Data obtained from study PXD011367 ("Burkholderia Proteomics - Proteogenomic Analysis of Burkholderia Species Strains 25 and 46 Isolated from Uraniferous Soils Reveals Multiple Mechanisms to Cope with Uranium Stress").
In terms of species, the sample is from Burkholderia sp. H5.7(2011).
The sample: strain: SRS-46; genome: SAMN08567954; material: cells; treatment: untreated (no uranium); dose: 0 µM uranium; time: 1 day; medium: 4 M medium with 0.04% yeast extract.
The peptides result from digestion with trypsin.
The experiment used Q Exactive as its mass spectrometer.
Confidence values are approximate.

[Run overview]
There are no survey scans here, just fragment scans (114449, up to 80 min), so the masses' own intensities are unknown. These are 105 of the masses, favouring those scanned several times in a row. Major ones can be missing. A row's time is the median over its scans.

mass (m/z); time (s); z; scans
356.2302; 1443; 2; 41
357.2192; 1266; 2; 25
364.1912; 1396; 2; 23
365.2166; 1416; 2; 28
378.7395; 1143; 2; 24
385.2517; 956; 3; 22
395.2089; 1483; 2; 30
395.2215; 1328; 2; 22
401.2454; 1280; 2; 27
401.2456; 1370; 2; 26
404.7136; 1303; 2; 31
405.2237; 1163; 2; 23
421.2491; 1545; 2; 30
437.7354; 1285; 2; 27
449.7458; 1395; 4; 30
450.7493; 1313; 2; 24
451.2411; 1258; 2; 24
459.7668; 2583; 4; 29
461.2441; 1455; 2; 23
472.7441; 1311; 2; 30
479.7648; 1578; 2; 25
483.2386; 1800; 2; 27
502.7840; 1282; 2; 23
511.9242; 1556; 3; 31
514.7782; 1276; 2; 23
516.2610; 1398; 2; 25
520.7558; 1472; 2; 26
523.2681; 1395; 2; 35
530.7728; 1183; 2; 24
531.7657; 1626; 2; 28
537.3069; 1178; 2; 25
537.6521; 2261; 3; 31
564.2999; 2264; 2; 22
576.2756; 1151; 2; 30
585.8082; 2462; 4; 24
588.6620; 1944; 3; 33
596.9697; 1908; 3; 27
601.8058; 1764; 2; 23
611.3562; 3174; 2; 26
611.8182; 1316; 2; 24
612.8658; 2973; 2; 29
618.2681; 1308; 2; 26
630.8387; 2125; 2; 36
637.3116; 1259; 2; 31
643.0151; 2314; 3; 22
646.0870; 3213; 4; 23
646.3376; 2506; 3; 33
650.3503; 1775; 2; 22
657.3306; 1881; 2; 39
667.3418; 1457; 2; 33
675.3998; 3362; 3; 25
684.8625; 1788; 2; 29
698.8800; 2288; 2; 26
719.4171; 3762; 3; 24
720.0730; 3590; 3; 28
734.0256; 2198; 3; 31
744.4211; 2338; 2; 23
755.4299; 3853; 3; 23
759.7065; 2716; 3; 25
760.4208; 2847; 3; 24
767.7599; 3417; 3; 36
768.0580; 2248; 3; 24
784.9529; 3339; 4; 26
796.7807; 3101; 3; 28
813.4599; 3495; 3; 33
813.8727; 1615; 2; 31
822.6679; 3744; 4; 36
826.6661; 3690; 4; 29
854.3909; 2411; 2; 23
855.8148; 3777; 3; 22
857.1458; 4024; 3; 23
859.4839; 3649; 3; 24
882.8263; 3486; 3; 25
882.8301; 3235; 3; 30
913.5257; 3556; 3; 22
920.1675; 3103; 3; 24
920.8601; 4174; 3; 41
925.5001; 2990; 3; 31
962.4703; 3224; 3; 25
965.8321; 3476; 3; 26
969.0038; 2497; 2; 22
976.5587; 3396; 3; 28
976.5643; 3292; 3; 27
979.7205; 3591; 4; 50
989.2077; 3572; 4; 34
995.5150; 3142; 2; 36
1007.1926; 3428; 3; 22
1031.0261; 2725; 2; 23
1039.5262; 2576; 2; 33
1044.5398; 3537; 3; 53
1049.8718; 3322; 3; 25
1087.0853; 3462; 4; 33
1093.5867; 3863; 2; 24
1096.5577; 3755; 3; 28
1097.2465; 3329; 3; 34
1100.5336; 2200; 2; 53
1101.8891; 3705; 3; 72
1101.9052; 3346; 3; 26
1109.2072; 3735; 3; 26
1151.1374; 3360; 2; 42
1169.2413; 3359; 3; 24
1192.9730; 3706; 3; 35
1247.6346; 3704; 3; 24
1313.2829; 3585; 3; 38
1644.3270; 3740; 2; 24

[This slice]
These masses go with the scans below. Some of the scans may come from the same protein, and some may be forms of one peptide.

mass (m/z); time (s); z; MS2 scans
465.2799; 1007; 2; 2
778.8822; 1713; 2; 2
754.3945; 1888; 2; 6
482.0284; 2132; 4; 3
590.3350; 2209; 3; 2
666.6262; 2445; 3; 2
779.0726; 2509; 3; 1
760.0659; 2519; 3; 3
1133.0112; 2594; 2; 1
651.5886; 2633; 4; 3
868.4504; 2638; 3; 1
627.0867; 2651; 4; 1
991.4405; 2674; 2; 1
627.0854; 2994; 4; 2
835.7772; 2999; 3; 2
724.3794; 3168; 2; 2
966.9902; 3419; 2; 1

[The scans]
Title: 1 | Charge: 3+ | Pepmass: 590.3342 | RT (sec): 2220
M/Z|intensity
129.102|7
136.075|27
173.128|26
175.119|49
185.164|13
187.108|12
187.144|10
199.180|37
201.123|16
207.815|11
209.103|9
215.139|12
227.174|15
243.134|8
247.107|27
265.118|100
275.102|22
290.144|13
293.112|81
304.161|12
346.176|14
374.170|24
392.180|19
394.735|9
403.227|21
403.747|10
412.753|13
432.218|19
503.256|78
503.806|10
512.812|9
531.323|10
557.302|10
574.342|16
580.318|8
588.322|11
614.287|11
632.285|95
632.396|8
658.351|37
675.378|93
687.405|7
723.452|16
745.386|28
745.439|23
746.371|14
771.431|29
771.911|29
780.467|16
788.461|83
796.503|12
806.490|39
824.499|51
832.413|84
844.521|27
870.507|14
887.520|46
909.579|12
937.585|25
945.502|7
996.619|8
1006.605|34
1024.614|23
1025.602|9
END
Interpreted peaks:
m/z 175.119: y1
m/z 304.161: y2
m/z 432.218: y3
m/z 503.256: y4
m/z 745.386: y6
m/z 832.413: y7
m/z 945.502: y8
m/z 658.351: y12++
m/z 771.911: y14++
m/z 227.174: b2
m/z 723.452: b7
m/z 824.499: b8
m/z 412.753: b8++
m/z 937.585: b9
m/z 1024.614: b10
m/z 512.812: b10++
m/z 614.287: y5-H2O
m/z 806.490: b8-H2O
m/z 403.747: b8-H2O++
m/z 1006.605: b10-H2O
m/z 503.806: b10-H2O++
m/z 199.180: a2
m/z 796.503: a8
m/z 996.619: a10
Best match: LLARPTATLSLEAQER
Reliability: confident
Next best: none close

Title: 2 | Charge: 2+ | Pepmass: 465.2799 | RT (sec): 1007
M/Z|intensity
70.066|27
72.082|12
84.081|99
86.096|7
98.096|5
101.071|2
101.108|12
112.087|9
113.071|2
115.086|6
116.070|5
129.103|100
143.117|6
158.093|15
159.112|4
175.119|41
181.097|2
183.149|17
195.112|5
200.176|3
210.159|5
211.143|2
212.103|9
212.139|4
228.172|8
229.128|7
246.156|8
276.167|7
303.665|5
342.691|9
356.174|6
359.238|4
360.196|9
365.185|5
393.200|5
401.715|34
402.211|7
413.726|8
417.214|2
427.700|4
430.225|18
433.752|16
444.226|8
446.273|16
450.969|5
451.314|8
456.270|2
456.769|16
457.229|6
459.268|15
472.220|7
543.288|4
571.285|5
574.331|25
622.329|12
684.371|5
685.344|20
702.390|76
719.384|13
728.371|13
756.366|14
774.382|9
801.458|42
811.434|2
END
Interpreted peaks:
m/z 175.119: y1
m/z 246.156: y2
m/z 359.238: y3
m/z 446.273: y4
m/z 574.331: y5
m/z 702.390: y6
m/z 801.458: y7
m/z 228.172: b2
m/z 158.093: y1-NH3
m/z 229.128: y2-NH3
m/z 342.691: y6-H2O++
m/z 210.159: b2-H2O
m/z 211.143: b2-NH3
m/z 101.108: a1
m/z 200.176: a2
m/z 456.270: prec-H2O++
m/z 456.769: prec-NH3++
m/z 72.082: immonium V
m/z 84.081: immonium K-NH3
m/z 86.096: immonium L/I
m/z 101.071: immonium Q
m/z 112.087: immonium R-NH3
Best match: KVQQSLAR
Reliability: confident
Next best: none close

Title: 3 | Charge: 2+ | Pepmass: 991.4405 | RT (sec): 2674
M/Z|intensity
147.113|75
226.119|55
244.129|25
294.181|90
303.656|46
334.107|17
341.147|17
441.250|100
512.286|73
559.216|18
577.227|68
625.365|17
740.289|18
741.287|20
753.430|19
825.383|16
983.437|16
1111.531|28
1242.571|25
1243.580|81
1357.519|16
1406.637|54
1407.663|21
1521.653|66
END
Interpreted peaks:
m/z 147.113: y1
m/z 294.181: y2
m/z 441.250: y3
m/z 512.286: y4
m/z 625.365: y5
m/z 753.430: y6
m/z 1111.531: y9
m/z 1242.571: y10
m/z 334.107: b3
m/z 577.227: b5
m/z 740.289: b6
m/z 1357.519: b11
m/z 559.216: b5-H2O
m/z 244.129: internal-DK
Best match: MSDKDYMNEDQLAFFK
Reliability: confident
Next best: none close

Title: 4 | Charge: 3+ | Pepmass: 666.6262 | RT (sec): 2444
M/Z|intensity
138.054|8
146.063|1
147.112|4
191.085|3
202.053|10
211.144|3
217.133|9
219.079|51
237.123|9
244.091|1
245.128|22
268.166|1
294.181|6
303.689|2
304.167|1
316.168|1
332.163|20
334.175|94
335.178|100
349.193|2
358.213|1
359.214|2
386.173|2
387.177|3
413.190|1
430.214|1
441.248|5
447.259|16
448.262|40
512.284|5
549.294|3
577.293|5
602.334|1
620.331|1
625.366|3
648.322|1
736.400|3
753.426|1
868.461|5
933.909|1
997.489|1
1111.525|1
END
Compared with scan 3, the neutral mass is about 15.99 Da heavier. Recurring here: that scan's y1, y2, y3, y4, y5, y6 and y9.
Interpreted peaks:
m/z 147.112: y1
m/z 294.181: y2
m/z 441.248: y3
m/z 512.284: y4
m/z 625.366: y5
m/z 753.426: y6
m/z 868.461: y7
m/z 997.489: y8
m/z 1111.525: y9
m/z 933.909: y15++
m/z 219.079: b2
m/z 736.400: y6-NH3
m/z 191.085: a2
Best match: MSDKDYM[+15.9949]NEDQLAFFK
Reliability: confident
Next best: none close

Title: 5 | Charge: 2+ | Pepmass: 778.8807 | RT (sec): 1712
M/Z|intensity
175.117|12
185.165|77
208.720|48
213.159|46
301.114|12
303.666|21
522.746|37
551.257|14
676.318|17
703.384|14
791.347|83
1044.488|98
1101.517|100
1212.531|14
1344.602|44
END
Interpreted peaks:
m/z 175.117: y1
m/z 676.318: y6
m/z 791.347: y7
m/z 1044.488: y10
m/z 522.746: y10++
m/z 1101.517: y11
m/z 551.257: y11++
m/z 1344.602: y13
m/z 213.159: b2
m/z 1212.531: y12-NH3
m/z 185.165: a2
m/z 301.114: internal-DQG
Best match: VIDQGPGVDEATAER
Reliability: probable
Next best: none close

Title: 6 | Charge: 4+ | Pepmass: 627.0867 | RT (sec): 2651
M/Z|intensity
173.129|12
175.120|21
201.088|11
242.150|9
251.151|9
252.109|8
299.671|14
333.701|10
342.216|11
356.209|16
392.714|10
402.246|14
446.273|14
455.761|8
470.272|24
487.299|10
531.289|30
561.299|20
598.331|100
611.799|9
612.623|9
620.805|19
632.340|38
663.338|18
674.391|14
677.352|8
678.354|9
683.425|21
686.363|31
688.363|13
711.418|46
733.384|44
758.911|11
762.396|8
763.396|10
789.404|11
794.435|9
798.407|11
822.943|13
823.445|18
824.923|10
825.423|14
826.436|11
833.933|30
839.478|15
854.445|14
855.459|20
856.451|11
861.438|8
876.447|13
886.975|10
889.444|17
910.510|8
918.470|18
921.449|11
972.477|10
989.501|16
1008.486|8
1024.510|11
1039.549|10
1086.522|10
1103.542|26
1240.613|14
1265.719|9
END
Interpreted peaks:
m/z 175.120: y1
m/z 402.246: y3
m/z 531.289: y4
m/z 632.340: y5
m/z 733.384: y6
m/z 861.438: y7
m/z 918.470: y8
m/z 989.501: y9
m/z 1103.542: y10
m/z 1240.613: y11
m/z 620.805: y11++
m/z 677.352: y12++
m/z 798.407: y14++
m/z 833.933: y15++
m/z 470.272: b4
m/z 598.331: b5
m/z 299.671: b5++
m/z 711.418: b6
m/z 356.209: b6++
m/z 839.478: b7
m/z 910.510: b8
m/z 455.761: b8++
m/z 1039.549: b9
m/z 1265.719: b11
m/z 758.911: b13++
m/z 794.435: b14++
m/z 822.943: b15++
m/z 886.975: b16++
m/z 972.477: y9-NH3
m/z 1086.522: y10-NH3
m/z 611.799: y11-H2O++
m/z 789.404: y14-H2O++
m/z 824.923: y15-H2O++
m/z 825.423: y15-NH3++
m/z 889.444: y16-NH3++
m/z 683.425: a6
m/z 201.088: internal-AE
m/z 242.150: internal-QL
m/z 251.151: internal-LH
m/z 252.109: internal-HN
m/z 823.445: b15++ isotope
Best match: ARLEQLQAEILHNAGQTTENLR
Reliability: confident
Next best: none close

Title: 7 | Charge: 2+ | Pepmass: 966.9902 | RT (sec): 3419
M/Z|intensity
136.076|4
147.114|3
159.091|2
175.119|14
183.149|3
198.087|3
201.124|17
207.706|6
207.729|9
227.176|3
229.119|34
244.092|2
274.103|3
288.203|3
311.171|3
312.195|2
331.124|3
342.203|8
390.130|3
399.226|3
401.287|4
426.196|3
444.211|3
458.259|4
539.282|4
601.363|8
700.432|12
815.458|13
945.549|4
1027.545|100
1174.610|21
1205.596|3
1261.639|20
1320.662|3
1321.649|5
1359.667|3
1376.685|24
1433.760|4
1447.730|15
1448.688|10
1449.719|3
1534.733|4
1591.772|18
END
Interpreted peaks:
m/z 175.119: y1
m/z 288.203: y2
m/z 401.287: y3
m/z 601.363: y5
m/z 700.432: y6
m/z 815.458: y7
m/z 1027.545: y9
m/z 1174.610: y10
m/z 1261.639: y11
m/z 1376.685: y12
m/z 1447.730: y13
m/z 1534.733: y14
m/z 1591.772: y15
m/z 229.119: b2
m/z 342.203: b3
m/z 399.226: b4
m/z 1359.667: y12-NH3
m/z 539.282: b6-H2O
m/z 201.124: a2
m/z 227.176: internal-LI
m/z 274.103: internal-SAD
m/z 331.124: internal-GSAD
Best match: DLIGSADSFPDDVAELLR
Reliability: confident
Next best: none close

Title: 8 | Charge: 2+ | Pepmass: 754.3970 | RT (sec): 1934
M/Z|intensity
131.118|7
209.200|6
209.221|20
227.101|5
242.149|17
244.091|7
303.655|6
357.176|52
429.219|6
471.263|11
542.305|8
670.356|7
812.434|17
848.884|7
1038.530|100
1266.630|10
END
Interpreted peaks:
m/z 471.263: y5
m/z 542.305: y6
m/z 670.356: y7
m/z 812.434: y9
m/z 1038.530: y11
m/z 1266.630: y13
m/z 242.149: b2
m/z 357.176: b3
m/z 227.101: internal-PE
m/z 244.091: internal-QD
Best match: LQDLPEAAQAPGAAR
Reliability: confident
Next best: none close

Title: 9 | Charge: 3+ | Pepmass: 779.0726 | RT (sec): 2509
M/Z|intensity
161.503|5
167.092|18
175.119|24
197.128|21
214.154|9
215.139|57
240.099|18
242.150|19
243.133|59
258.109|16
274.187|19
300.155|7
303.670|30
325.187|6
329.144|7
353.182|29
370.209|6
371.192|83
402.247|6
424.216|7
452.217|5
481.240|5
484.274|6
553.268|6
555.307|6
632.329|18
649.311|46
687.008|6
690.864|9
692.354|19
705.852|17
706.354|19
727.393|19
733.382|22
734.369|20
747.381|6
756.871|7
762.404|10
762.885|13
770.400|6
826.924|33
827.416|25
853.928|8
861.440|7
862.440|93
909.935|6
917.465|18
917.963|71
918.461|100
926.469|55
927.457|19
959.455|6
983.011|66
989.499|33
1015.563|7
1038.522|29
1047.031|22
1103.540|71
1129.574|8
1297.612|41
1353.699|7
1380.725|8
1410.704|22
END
Against scan 6, this peptide measures about 170.12 Da lighter. Recurring here: scan 6's y1, y3, y5, y6, y7, y8, y9 and y10.
Interpreted peaks:
m/z 175.119: y1
m/z 402.247: y3
m/z 632.329: y5
m/z 733.382: y6
m/z 861.440: y7
m/z 918.461: y8
m/z 989.499: y9
m/z 1103.540: y10
m/z 1297.612: y11
m/z 649.311: y11++
m/z 1410.704: y12
m/z 705.852: y12++
m/z 762.404: y13++
m/z 826.924: y14++
m/z 862.440: y15++
m/z 926.469: y16++
m/z 983.011: y17++
m/z 1047.031: y18++
m/z 243.133: b2
m/z 371.192: b3
m/z 484.274: b4
m/z 853.928: y15-NH3++
m/z 917.465: y16-H2O++
m/z 917.963: y16-NH3++
m/z 1038.522: y18-NH3++
m/z 353.182: b3-H2O
m/z 215.139: a2
m/z 214.154: internal-QL-CO
m/z 240.099: internal-EQ-H2O
m/z 242.150: internal-QL
m/z 258.109: internal-EQ
m/z 329.144: internal-QAE
m/z 370.209: internal-QLQ
m/z 706.354: y12++ isotope
Best match: LEQLQAEILH[+57.0215]NAGQTTENLR
Reliability: probable
Next best: none close

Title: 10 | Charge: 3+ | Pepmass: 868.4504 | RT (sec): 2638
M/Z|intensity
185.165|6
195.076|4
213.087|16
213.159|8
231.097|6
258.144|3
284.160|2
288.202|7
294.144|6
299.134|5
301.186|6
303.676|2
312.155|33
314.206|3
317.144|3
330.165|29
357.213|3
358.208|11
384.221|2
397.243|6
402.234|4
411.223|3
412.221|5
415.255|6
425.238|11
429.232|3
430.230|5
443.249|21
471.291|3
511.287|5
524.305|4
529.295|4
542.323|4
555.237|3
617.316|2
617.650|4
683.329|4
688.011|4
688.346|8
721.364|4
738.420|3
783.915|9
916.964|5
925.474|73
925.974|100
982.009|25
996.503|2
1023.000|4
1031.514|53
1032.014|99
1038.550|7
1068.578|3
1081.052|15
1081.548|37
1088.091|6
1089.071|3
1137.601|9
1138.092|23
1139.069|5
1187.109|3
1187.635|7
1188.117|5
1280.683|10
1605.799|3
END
Interpreted peaks:
m/z 288.202: y2
m/z 301.186: y5++
m/z 738.420: y6
m/z 996.503: y8
m/z 783.915: y13++
m/z 925.474: y16++
m/z 1031.514: y18++
m/z 1081.052: y19++
m/z 1137.601: y20++
m/z 1187.109: y21++
m/z 231.097: b2
m/z 330.165: b3
m/z 443.249: b4
m/z 542.323: b5
m/z 916.964: y16-NH3++
m/z 1023.000: y18-NH3++
m/z 213.087: b2-H2O
m/z 312.155: b3-H2O
m/z 425.238: b4-H2O
m/z 524.305: b5-H2O
m/z 415.255: a4
m/z 185.165: internal-VI-CO
m/z 213.159: internal-VI
m/z 314.206: internal-TVI
m/z 925.974: y16++ isotope
m/z 1032.014: y18++ isotope
m/z 1081.548: y19++ isotope
m/z 1138.092: y20++ isotope
Best match: ETVIVPDPADRATIEEEHALELR
Reliability: probable
Next best: none close
Further peaks fit a co-eluting peptide: TASGIVIPDAAAEKPDQGEVLAIGPGK (3+), giving b4 317.144, y4 358.208, b5 430.230, y5 471.291, b6 529.295, y13 1280.683

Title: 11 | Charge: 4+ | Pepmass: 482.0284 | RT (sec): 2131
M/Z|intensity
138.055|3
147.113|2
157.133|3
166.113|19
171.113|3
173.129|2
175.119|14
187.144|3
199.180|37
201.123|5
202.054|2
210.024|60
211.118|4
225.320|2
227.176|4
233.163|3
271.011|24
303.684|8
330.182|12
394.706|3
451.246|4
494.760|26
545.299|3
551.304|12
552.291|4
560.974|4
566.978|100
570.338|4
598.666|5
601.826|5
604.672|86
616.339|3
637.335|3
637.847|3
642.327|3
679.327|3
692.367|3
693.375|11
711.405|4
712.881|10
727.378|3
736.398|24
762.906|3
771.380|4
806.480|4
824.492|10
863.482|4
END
Compared with scan 1, this peptide measures about 156.10 Da heavier. Shared peaks include that scan's b2, b8 and y1. Moved by the same mass, divided by the ion's charge: that scan's y12++ to 736.398 (y13++ here).
Interpreted peaks:
m/z 175.119: y1
m/z 166.113: y2++
m/z 330.182: y5++
m/z 394.706: y6++
m/z 451.246: y7++
m/z 494.760: y8++
m/z 551.304: y9++
m/z 601.826: y10++
m/z 736.398: y13++
m/z 566.978: y15+++
m/z 604.672: y16+++
m/z 227.176: b2
m/z 824.492: b8
m/z 642.327: y5-NH3
m/z 771.380: y6-NH3
m/z 806.480: b8-H2O
m/z 199.180: a2
m/z 173.129: internal-LS-CO
m/z 201.123: internal-LS
Best match: LLARPTATLSLEAQERR
Reliability: confident
Next best: none close

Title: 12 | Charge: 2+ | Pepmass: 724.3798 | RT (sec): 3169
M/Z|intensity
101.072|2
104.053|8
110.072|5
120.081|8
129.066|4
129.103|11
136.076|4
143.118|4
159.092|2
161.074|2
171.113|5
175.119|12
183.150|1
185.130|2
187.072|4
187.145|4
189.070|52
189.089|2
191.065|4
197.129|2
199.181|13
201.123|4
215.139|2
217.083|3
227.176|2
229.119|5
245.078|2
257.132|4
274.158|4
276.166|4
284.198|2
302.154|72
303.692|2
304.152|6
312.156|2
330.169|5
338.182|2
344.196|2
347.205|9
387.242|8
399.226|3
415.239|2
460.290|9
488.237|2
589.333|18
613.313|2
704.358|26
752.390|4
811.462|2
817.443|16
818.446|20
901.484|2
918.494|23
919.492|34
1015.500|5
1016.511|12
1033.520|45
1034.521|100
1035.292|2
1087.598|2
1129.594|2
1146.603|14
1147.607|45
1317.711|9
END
Interpreted peaks:
m/z 175.119: y1
m/z 276.166: y2
m/z 347.205: y3
m/z 460.290: y4
m/z 589.333: y5
m/z 704.358: y6
m/z 817.443: y7
m/z 918.494: y8
m/z 1033.520: y9
m/z 1146.603: y10
m/z 189.070: b2
m/z 302.154: b3
m/z 415.239: b4
m/z 1015.500: y9-H2O
m/z 161.074: a2
m/z 274.158: a3
m/z 387.242: a4
m/z 143.118: internal-GL-CO
m/z 171.113: internal-GL
m/z 185.130: internal-IA
m/z 187.145: internal-TL-CO
m/z 189.089: internal-DT-CO
m/z 197.129: internal-TL-H2O
m/z 199.181: internal-LI-CO
m/z 201.123: internal-ID-CO
m/z 215.139: internal-TL
m/z 217.083: internal-DT
m/z 227.176: internal-LI
m/z 229.119: internal-ID
m/z 245.078: internal-DE
m/z 284.198: internal-GLI
m/z 312.156: internal-IDT-H2O
m/z 330.169: internal-IDT
m/z 399.226: internal-GLID
m/z 104.053: immonium M
Best match: MGLIDTLDEIATR
Reliability: confident
Next best: none close

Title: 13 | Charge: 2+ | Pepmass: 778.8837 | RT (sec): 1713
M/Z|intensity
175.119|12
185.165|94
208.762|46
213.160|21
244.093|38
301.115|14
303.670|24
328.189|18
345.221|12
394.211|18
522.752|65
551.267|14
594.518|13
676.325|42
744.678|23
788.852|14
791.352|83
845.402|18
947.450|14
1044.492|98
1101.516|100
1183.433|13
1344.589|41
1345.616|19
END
The same precursor as scan 5 and at about the same time. Recurring here: scan 5's y1, y6, y7, y10, y10++, y11, y11++ and y13.
Interpreted peaks:
m/z 175.119: y1
m/z 676.325: y6
m/z 791.352: y7
m/z 947.450: y9
m/z 1044.492: y10
m/z 522.752: y10++
m/z 1101.516: y11
m/z 551.267: y11++
m/z 1344.589: y13
m/z 213.160: b2
m/z 328.189: b3
m/z 185.165: a2
m/z 244.093: internal-DQ
m/z 301.115: internal-DQG
Best match: VIDQGPGVDEATAER
Reliability: confident
Next best: none close

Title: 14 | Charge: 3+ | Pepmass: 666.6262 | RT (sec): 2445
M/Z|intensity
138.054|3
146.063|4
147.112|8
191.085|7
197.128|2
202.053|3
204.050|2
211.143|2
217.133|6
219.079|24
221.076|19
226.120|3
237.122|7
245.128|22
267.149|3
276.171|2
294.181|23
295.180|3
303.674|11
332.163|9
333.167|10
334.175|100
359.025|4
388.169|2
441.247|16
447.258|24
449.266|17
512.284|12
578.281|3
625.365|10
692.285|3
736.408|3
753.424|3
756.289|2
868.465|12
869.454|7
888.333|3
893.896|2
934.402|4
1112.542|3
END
The same precursor as scan 4 and at about the same time. The peaks in common include scan 4's b2, y1, y2, y3, y4, y5, y6 and y7.
Interpreted peaks:
m/z 147.112: y1
m/z 294.181: y2
m/z 441.247: y3
m/z 512.284: y4
m/z 625.365: y5
m/z 753.424: y6
m/z 868.465: y7
m/z 219.079: b2
m/z 276.171: y2-H2O
m/z 736.408: y6-NH3
m/z 191.085: a2
Best match: MSDKDYM[+15.9949]NEDQLAFFK
Reliability: likely
Next best: M[+15.9949]SDKDYMNEDQLAFFK, unlikely
Too few site-determining ions to place the modification firmly.

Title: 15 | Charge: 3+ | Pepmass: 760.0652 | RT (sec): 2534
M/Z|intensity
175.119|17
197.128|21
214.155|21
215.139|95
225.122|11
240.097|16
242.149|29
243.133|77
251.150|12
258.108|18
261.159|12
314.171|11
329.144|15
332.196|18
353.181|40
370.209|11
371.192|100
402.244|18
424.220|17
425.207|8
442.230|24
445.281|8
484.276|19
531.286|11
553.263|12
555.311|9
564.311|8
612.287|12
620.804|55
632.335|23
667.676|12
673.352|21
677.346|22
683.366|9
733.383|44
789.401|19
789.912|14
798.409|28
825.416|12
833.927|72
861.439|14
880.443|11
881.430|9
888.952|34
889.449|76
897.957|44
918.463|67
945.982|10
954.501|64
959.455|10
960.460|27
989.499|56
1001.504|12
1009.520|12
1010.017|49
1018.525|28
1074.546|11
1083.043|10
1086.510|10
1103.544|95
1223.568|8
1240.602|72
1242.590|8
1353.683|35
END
Relative to scan 9, this peptide measures about 57.02 Da lighter. Recurring here: that scan's y1, y3, y5, y6, y7, y8, y9 and y10. Moved by the same mass, divided by the ion's charge: that scan's y11 to 1240.602, y11++ to 620.804, y12 to 1353.683, y12++ to 677.346, y14++ to 798.409.
Interpreted peaks:
m/z 175.119: y1
m/z 402.244: y3
m/z 531.286: y4
m/z 632.335: y5
m/z 733.383: y6
m/z 861.439: y7
m/z 918.463: y8
m/z 989.499: y9
m/z 1103.544: y10
m/z 1240.602: y11
m/z 620.804: y11++
m/z 1353.683: y12
m/z 677.346: y12++
m/z 798.409: y14++
m/z 833.927: y15++
m/z 897.957: y16++
m/z 954.501: y17++
m/z 1018.525: y18++
m/z 1083.043: y19++
m/z 243.133: b2
m/z 371.192: b3
m/z 484.276: b4
m/z 683.366: b6
m/z 1086.510: y10-NH3
m/z 1223.568: y11-NH3
m/z 612.287: y11-NH3++
m/z 789.401: y14-H2O++
m/z 825.416: y15-NH3++
m/z 888.952: y16-H2O++
m/z 889.449: y16-NH3++
m/z 945.982: y17-NH3++
m/z 1009.520: y18-H2O++
m/z 1010.017: y18-NH3++
m/z 225.122: b2-H2O
m/z 353.181: b3-H2O
m/z 215.139: a2
m/z 214.155: internal-QL-CO
m/z 240.097: internal-EQ-H2O
m/z 242.149: internal-QL
m/z 251.150: internal-LH
m/z 258.108: internal-EQ
m/z 314.171: internal-AEI
m/z 329.144: internal-QAE
m/z 370.209: internal-QLQ
m/z 442.230: internal-LQAE
Best match: LEQLQAEILHNAGQTTENLR
Reliability: confident
Next best: none close

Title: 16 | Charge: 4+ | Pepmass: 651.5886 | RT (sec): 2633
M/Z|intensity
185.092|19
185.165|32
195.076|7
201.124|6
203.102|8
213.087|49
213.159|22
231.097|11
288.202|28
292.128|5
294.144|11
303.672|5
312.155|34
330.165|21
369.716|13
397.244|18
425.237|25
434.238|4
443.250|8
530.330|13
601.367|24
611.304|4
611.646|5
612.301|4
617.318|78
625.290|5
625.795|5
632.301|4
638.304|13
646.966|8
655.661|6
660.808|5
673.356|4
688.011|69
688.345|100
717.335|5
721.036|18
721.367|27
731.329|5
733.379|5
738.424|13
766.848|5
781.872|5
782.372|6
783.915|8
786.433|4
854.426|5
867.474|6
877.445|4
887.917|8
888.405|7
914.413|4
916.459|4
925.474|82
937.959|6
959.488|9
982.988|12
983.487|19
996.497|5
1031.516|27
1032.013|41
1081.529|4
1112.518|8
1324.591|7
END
The same neutral mass as scan 10, at another charge and at about the same time. Shared peaks include that scan's b2, b3, b4, y2, y6, y13++, y16++ and y18++.
Interpreted peaks:
m/z 288.202: y2
m/z 530.330: y4
m/z 601.367: y5
m/z 738.424: y6
m/z 369.716: y6++
m/z 867.474: y7
m/z 434.238: y7++
m/z 783.915: y13++
m/z 925.474: y16++
m/z 617.318: y16+++
m/z 982.988: y17++
m/z 655.661: y17+++
m/z 1031.516: y18++
m/z 688.011: y18+++
m/z 721.036: y19+++
m/z 231.097: b2
m/z 330.165: b3
m/z 443.250: b4
m/z 611.304: y10-NH3++
m/z 213.087: b2-H2O
m/z 312.155: b3-H2O
m/z 425.237: b4-H2O
m/z 203.102: a2
m/z 185.165: internal-VI-CO
m/z 201.124: internal-TV
m/z 213.159: internal-VI
m/z 688.345: y18+++ isotope
m/z 721.367: y19+++ isotope
m/z 983.487: y17++ isotope
m/z 1032.013: y18++ isotope
Best match: ETVIVPDPADRATIEEEHALELR
Reliability: confident
Next best: none close

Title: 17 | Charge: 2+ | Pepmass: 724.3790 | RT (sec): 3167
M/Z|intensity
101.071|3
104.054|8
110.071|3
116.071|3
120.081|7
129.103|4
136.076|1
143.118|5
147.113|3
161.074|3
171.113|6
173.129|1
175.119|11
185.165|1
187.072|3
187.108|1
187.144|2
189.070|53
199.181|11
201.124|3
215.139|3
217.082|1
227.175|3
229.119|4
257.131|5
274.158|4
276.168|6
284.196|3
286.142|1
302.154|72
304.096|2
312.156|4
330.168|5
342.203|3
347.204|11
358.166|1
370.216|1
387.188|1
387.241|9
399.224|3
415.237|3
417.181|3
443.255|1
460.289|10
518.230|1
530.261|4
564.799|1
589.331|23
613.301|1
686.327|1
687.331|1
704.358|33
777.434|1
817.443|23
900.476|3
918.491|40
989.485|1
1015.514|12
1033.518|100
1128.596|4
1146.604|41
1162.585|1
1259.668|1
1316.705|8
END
The same precursor as scan 12 and at about the same time. The peaks in common include scan 12's y3, y4, y5, y6, y7, y8, y9 and y10.
Interpreted peaks:
m/z 175.119: y1
m/z 276.168: y2
m/z 347.204: y3
m/z 460.289: y4
m/z 589.331: y5
m/z 704.358: y6
m/z 817.443: y7
m/z 918.491: y8
m/z 1033.518: y9
m/z 1146.604: y10
m/z 1316.705: y12
m/z 189.070: b2
m/z 302.154: b3
m/z 415.237: b4
m/z 530.261: b5
m/z 687.331: y6-NH3
m/z 900.476: y8-H2O
m/z 1015.514: y9-H2O
m/z 1128.596: y10-H2O
m/z 564.799: y10-H2O++
m/z 613.301: b6-H2O
m/z 161.074: a2
m/z 274.158: a3
m/z 387.241: a4
m/z 143.118: internal-GL-CO
m/z 171.113: internal-GL
m/z 187.144: internal-TL-CO
m/z 199.181: internal-LI-CO
m/z 201.124: internal-ID-CO
m/z 215.139: internal-TL
m/z 217.082: internal-DT
m/z 227.175: internal-LI
m/z 229.119: internal-ID
m/z 284.196: internal-GLI
m/z 312.156: internal-IDT-H2O
m/z 330.168: internal-IDT
m/z 342.203: internal-LID
m/z 399.224: internal-GLID
m/z 104.054: immonium M
Best match: MGLIDTLDEIATR
Reliability: confident
Next best: none close

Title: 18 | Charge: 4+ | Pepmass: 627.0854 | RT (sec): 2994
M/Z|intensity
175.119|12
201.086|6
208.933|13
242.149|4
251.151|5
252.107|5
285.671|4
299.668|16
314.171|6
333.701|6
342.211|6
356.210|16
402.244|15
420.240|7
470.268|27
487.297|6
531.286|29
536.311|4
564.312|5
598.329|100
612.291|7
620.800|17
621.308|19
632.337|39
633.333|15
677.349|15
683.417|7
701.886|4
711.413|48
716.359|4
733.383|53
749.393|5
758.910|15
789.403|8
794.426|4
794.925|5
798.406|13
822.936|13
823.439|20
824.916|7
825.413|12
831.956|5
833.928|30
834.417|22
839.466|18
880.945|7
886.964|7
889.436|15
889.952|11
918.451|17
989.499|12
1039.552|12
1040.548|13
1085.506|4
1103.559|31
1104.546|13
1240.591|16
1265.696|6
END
Same precursor as scan 6, but 6 min later. Shared peaks include that scan's y8, y9, y10, y11, y11++, y12++, y14++ and y15++.
Interpreted peaks:
m/z 175.119: y1
m/z 402.244: y3
m/z 531.286: y4
m/z 632.337: y5
m/z 733.383: y6
m/z 918.451: y8
m/z 989.499: y9
m/z 1103.559: y10
m/z 1240.591: y11
m/z 620.800: y11++
m/z 677.349: y12++
m/z 798.406: y14++
m/z 833.928: y15++
m/z 470.268: b4
m/z 598.329: b5
m/z 299.668: b5++
m/z 711.413: b6
m/z 356.210: b6++
m/z 839.466: b7
m/z 420.240: b7++
m/z 1039.552: b9
m/z 701.886: b12++
m/z 758.910: b13++
m/z 794.426: b14++
m/z 822.936: b15++
m/z 886.964: b16++
m/z 716.359: y6-NH3
m/z 612.291: y11-NH3++
m/z 789.403: y14-H2O++
m/z 824.916: y15-H2O++
m/z 825.413: y15-NH3++
m/z 889.436: y16-NH3++
m/z 683.417: a6
m/z 201.086: internal-AE
m/z 242.149: internal-QL
m/z 251.151: internal-LH
m/z 252.107: internal-HN
m/z 314.171: internal-AEI
m/z 794.925: b14++ isotope
m/z 823.439: b15++ isotope
m/z 1040.548: b9 isotope
Best match: ARLEQLQAEILHNAGQTTENLR
Reliability: confident
Next best: none close

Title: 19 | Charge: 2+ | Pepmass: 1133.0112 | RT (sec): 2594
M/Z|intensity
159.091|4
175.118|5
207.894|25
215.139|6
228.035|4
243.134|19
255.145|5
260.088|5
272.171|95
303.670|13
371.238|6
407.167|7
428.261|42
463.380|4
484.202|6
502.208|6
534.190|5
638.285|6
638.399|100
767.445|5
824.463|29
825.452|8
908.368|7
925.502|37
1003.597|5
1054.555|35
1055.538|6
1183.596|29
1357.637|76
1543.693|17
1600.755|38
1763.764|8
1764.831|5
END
Interpreted peaks:
m/z 175.118: y1
m/z 272.171: y2
m/z 1357.637: y12
m/z 1543.693: y13
m/z 1600.755: y14
m/z 243.134: b2
m/z 502.208: b5
m/z 908.368: b8
m/z 255.145: y2-NH3
m/z 484.202: b5-H2O
m/z 215.139: a2
m/z 260.088: internal-SGD
m/z 407.167: internal-YGW
m/z 159.091: immonium W
Best match: IESGDYGWC[+57.0215]EETGEPIGIPR
Reliability: probable
Next best: none close

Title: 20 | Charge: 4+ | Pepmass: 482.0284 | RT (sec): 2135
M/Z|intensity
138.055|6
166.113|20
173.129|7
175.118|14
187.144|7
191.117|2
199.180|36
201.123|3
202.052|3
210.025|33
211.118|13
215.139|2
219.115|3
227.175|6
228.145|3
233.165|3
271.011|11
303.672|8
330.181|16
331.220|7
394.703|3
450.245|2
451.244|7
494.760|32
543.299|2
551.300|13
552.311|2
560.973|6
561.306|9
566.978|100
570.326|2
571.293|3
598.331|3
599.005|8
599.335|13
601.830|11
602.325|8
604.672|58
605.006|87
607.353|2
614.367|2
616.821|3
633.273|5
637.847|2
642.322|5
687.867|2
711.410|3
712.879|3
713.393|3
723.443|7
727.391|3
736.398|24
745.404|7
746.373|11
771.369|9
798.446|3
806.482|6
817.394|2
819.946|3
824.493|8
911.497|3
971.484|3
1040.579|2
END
Same precursor as scan 11 and at about the same time. Shared peaks include scan 11's y6++, y7++, y8++, y9++, y10++, y13++, y15+++ and y16+++.
Interpreted peaks:
m/z 175.118: y1
m/z 331.220: y2
m/z 166.113: y2++
m/z 330.181: y5++
m/z 394.703: y6++
m/z 451.244: y7++
m/z 494.760: y8++
m/z 551.300: y9++
m/z 601.830: y10++
m/z 687.867: y12++
m/z 736.398: y13++
m/z 543.299: y14+++
m/z 566.978: y15+++
m/z 604.672: y16+++
m/z 227.175: b2
m/z 723.443: b7
m/z 824.493: b8
m/z 571.293: y4-NH3
m/z 642.322: y5-NH3
m/z 771.369: y6-NH3
m/z 971.484: y8-NH3
m/z 727.391: y13-H2O++
m/z 806.482: b8-H2O
m/z 199.180: a2
m/z 173.129: internal-LS-CO
m/z 187.144: internal-TL-CO
m/z 201.123: internal-LS
m/z 215.139: internal-TL
m/z 228.145: internal-AR
m/z 605.006: y16+++ isotope
Best match: LLARPTATLSLEAQERR
Reliability: confident
Next best: none close

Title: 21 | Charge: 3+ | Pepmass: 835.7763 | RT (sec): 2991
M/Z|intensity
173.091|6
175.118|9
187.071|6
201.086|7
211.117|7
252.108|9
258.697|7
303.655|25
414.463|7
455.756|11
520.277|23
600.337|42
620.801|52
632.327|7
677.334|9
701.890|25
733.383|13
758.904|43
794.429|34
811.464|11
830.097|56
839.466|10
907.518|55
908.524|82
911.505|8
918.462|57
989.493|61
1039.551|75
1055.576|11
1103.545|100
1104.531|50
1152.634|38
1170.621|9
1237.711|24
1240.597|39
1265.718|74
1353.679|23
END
The same neutral mass as scan 18, at another charge and at about the same time. Recurring here: that scan's y5, y6, y8, y9, y10, y11, y11++ and y12++.
Interpreted peaks:
m/z 175.118: y1
m/z 632.327: y5
m/z 733.383: y6
m/z 918.462: y8
m/z 989.493: y9
m/z 1103.545: y10
m/z 1240.597: y11
m/z 620.801: y11++
m/z 1353.679: y12
m/z 677.334: y12++
m/z 839.466: b7
m/z 455.756: b8++
m/z 1039.551: b9
m/z 520.277: b9++
m/z 1152.634: b10
m/z 1265.718: b11
m/z 701.890: b12++
m/z 758.904: b13++
m/z 794.429: b14++
m/z 211.117: b2-NH3
m/z 830.097: prec-NH3+++
m/z 173.091: internal-AE-CO
m/z 201.086: internal-AE
m/z 252.108: internal-HN
Best match: ARLEQLQAEILHNAGQTTENLR
Reliability: confident
Next best: none close

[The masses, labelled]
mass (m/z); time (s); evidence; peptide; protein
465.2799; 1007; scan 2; KVQQSLAR; dksA
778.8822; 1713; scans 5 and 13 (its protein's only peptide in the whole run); VIDQGPGVDEATAER; histidine kinase (A0A125G775) (rests on one peptide)
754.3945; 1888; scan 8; LQDLPEAAQAPGAAR; prpF
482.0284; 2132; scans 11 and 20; LLARPTATLSLEAQERR; dksA
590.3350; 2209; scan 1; LLARPTATLSLEAQER; dksA
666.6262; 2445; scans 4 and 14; MSDKDYM[+15.9949]NEDQLAFFK; dksA
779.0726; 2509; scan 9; LEQLQAEILH[+57.0215]NAGQTTENLR; dksA
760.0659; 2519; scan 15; LEQLQAEILHNAGQTTENLR; dksA
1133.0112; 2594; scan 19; IESGDYGWC[+57.0215]EETGEPIGIPR; dksA
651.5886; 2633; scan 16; ETVIVPDPADRATIEEEHALELR; dksA
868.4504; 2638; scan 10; ETVIVPDPADRATIEEEHALELR; dksA
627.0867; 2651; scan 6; ARLEQLQAEILHNAGQTTENLR; dksA
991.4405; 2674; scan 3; MSDKDYMNEDQLAFFK; dksA
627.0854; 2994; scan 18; ARLEQLQAEILHNAGQTTENLR; dksA
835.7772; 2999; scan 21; ARLEQLQAEILHNAGQTTENLR; dksA
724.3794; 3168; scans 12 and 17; MGLIDTLDEIATR; prpF
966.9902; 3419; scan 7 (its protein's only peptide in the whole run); DLIGSADSFPDDVAELLR; Luciferase-like monooxygenase (A0A2S8IVY3) (rests on one peptide)

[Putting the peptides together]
- Scans 1, 2, 3, 4, 6, 9, 10, 11, 14, 15, 16, 18, 19, 20 and 21: 8 peptides of RNA polymerase-binding transcription factor DksA (dksA, A0A105LVX7, Burkholderia ubonensis). These scans cover residues 14-74 and 85-129 of its 138 residues.
- Scans 8, 12 and 17: 2 peptides of 2-methylaconitate cis-trans isomerase PrpF (prpF, A0AB74CZE9, Burkholderia ubonensis). These scans cover residues 26-40 and 261-273 of its 396 residues.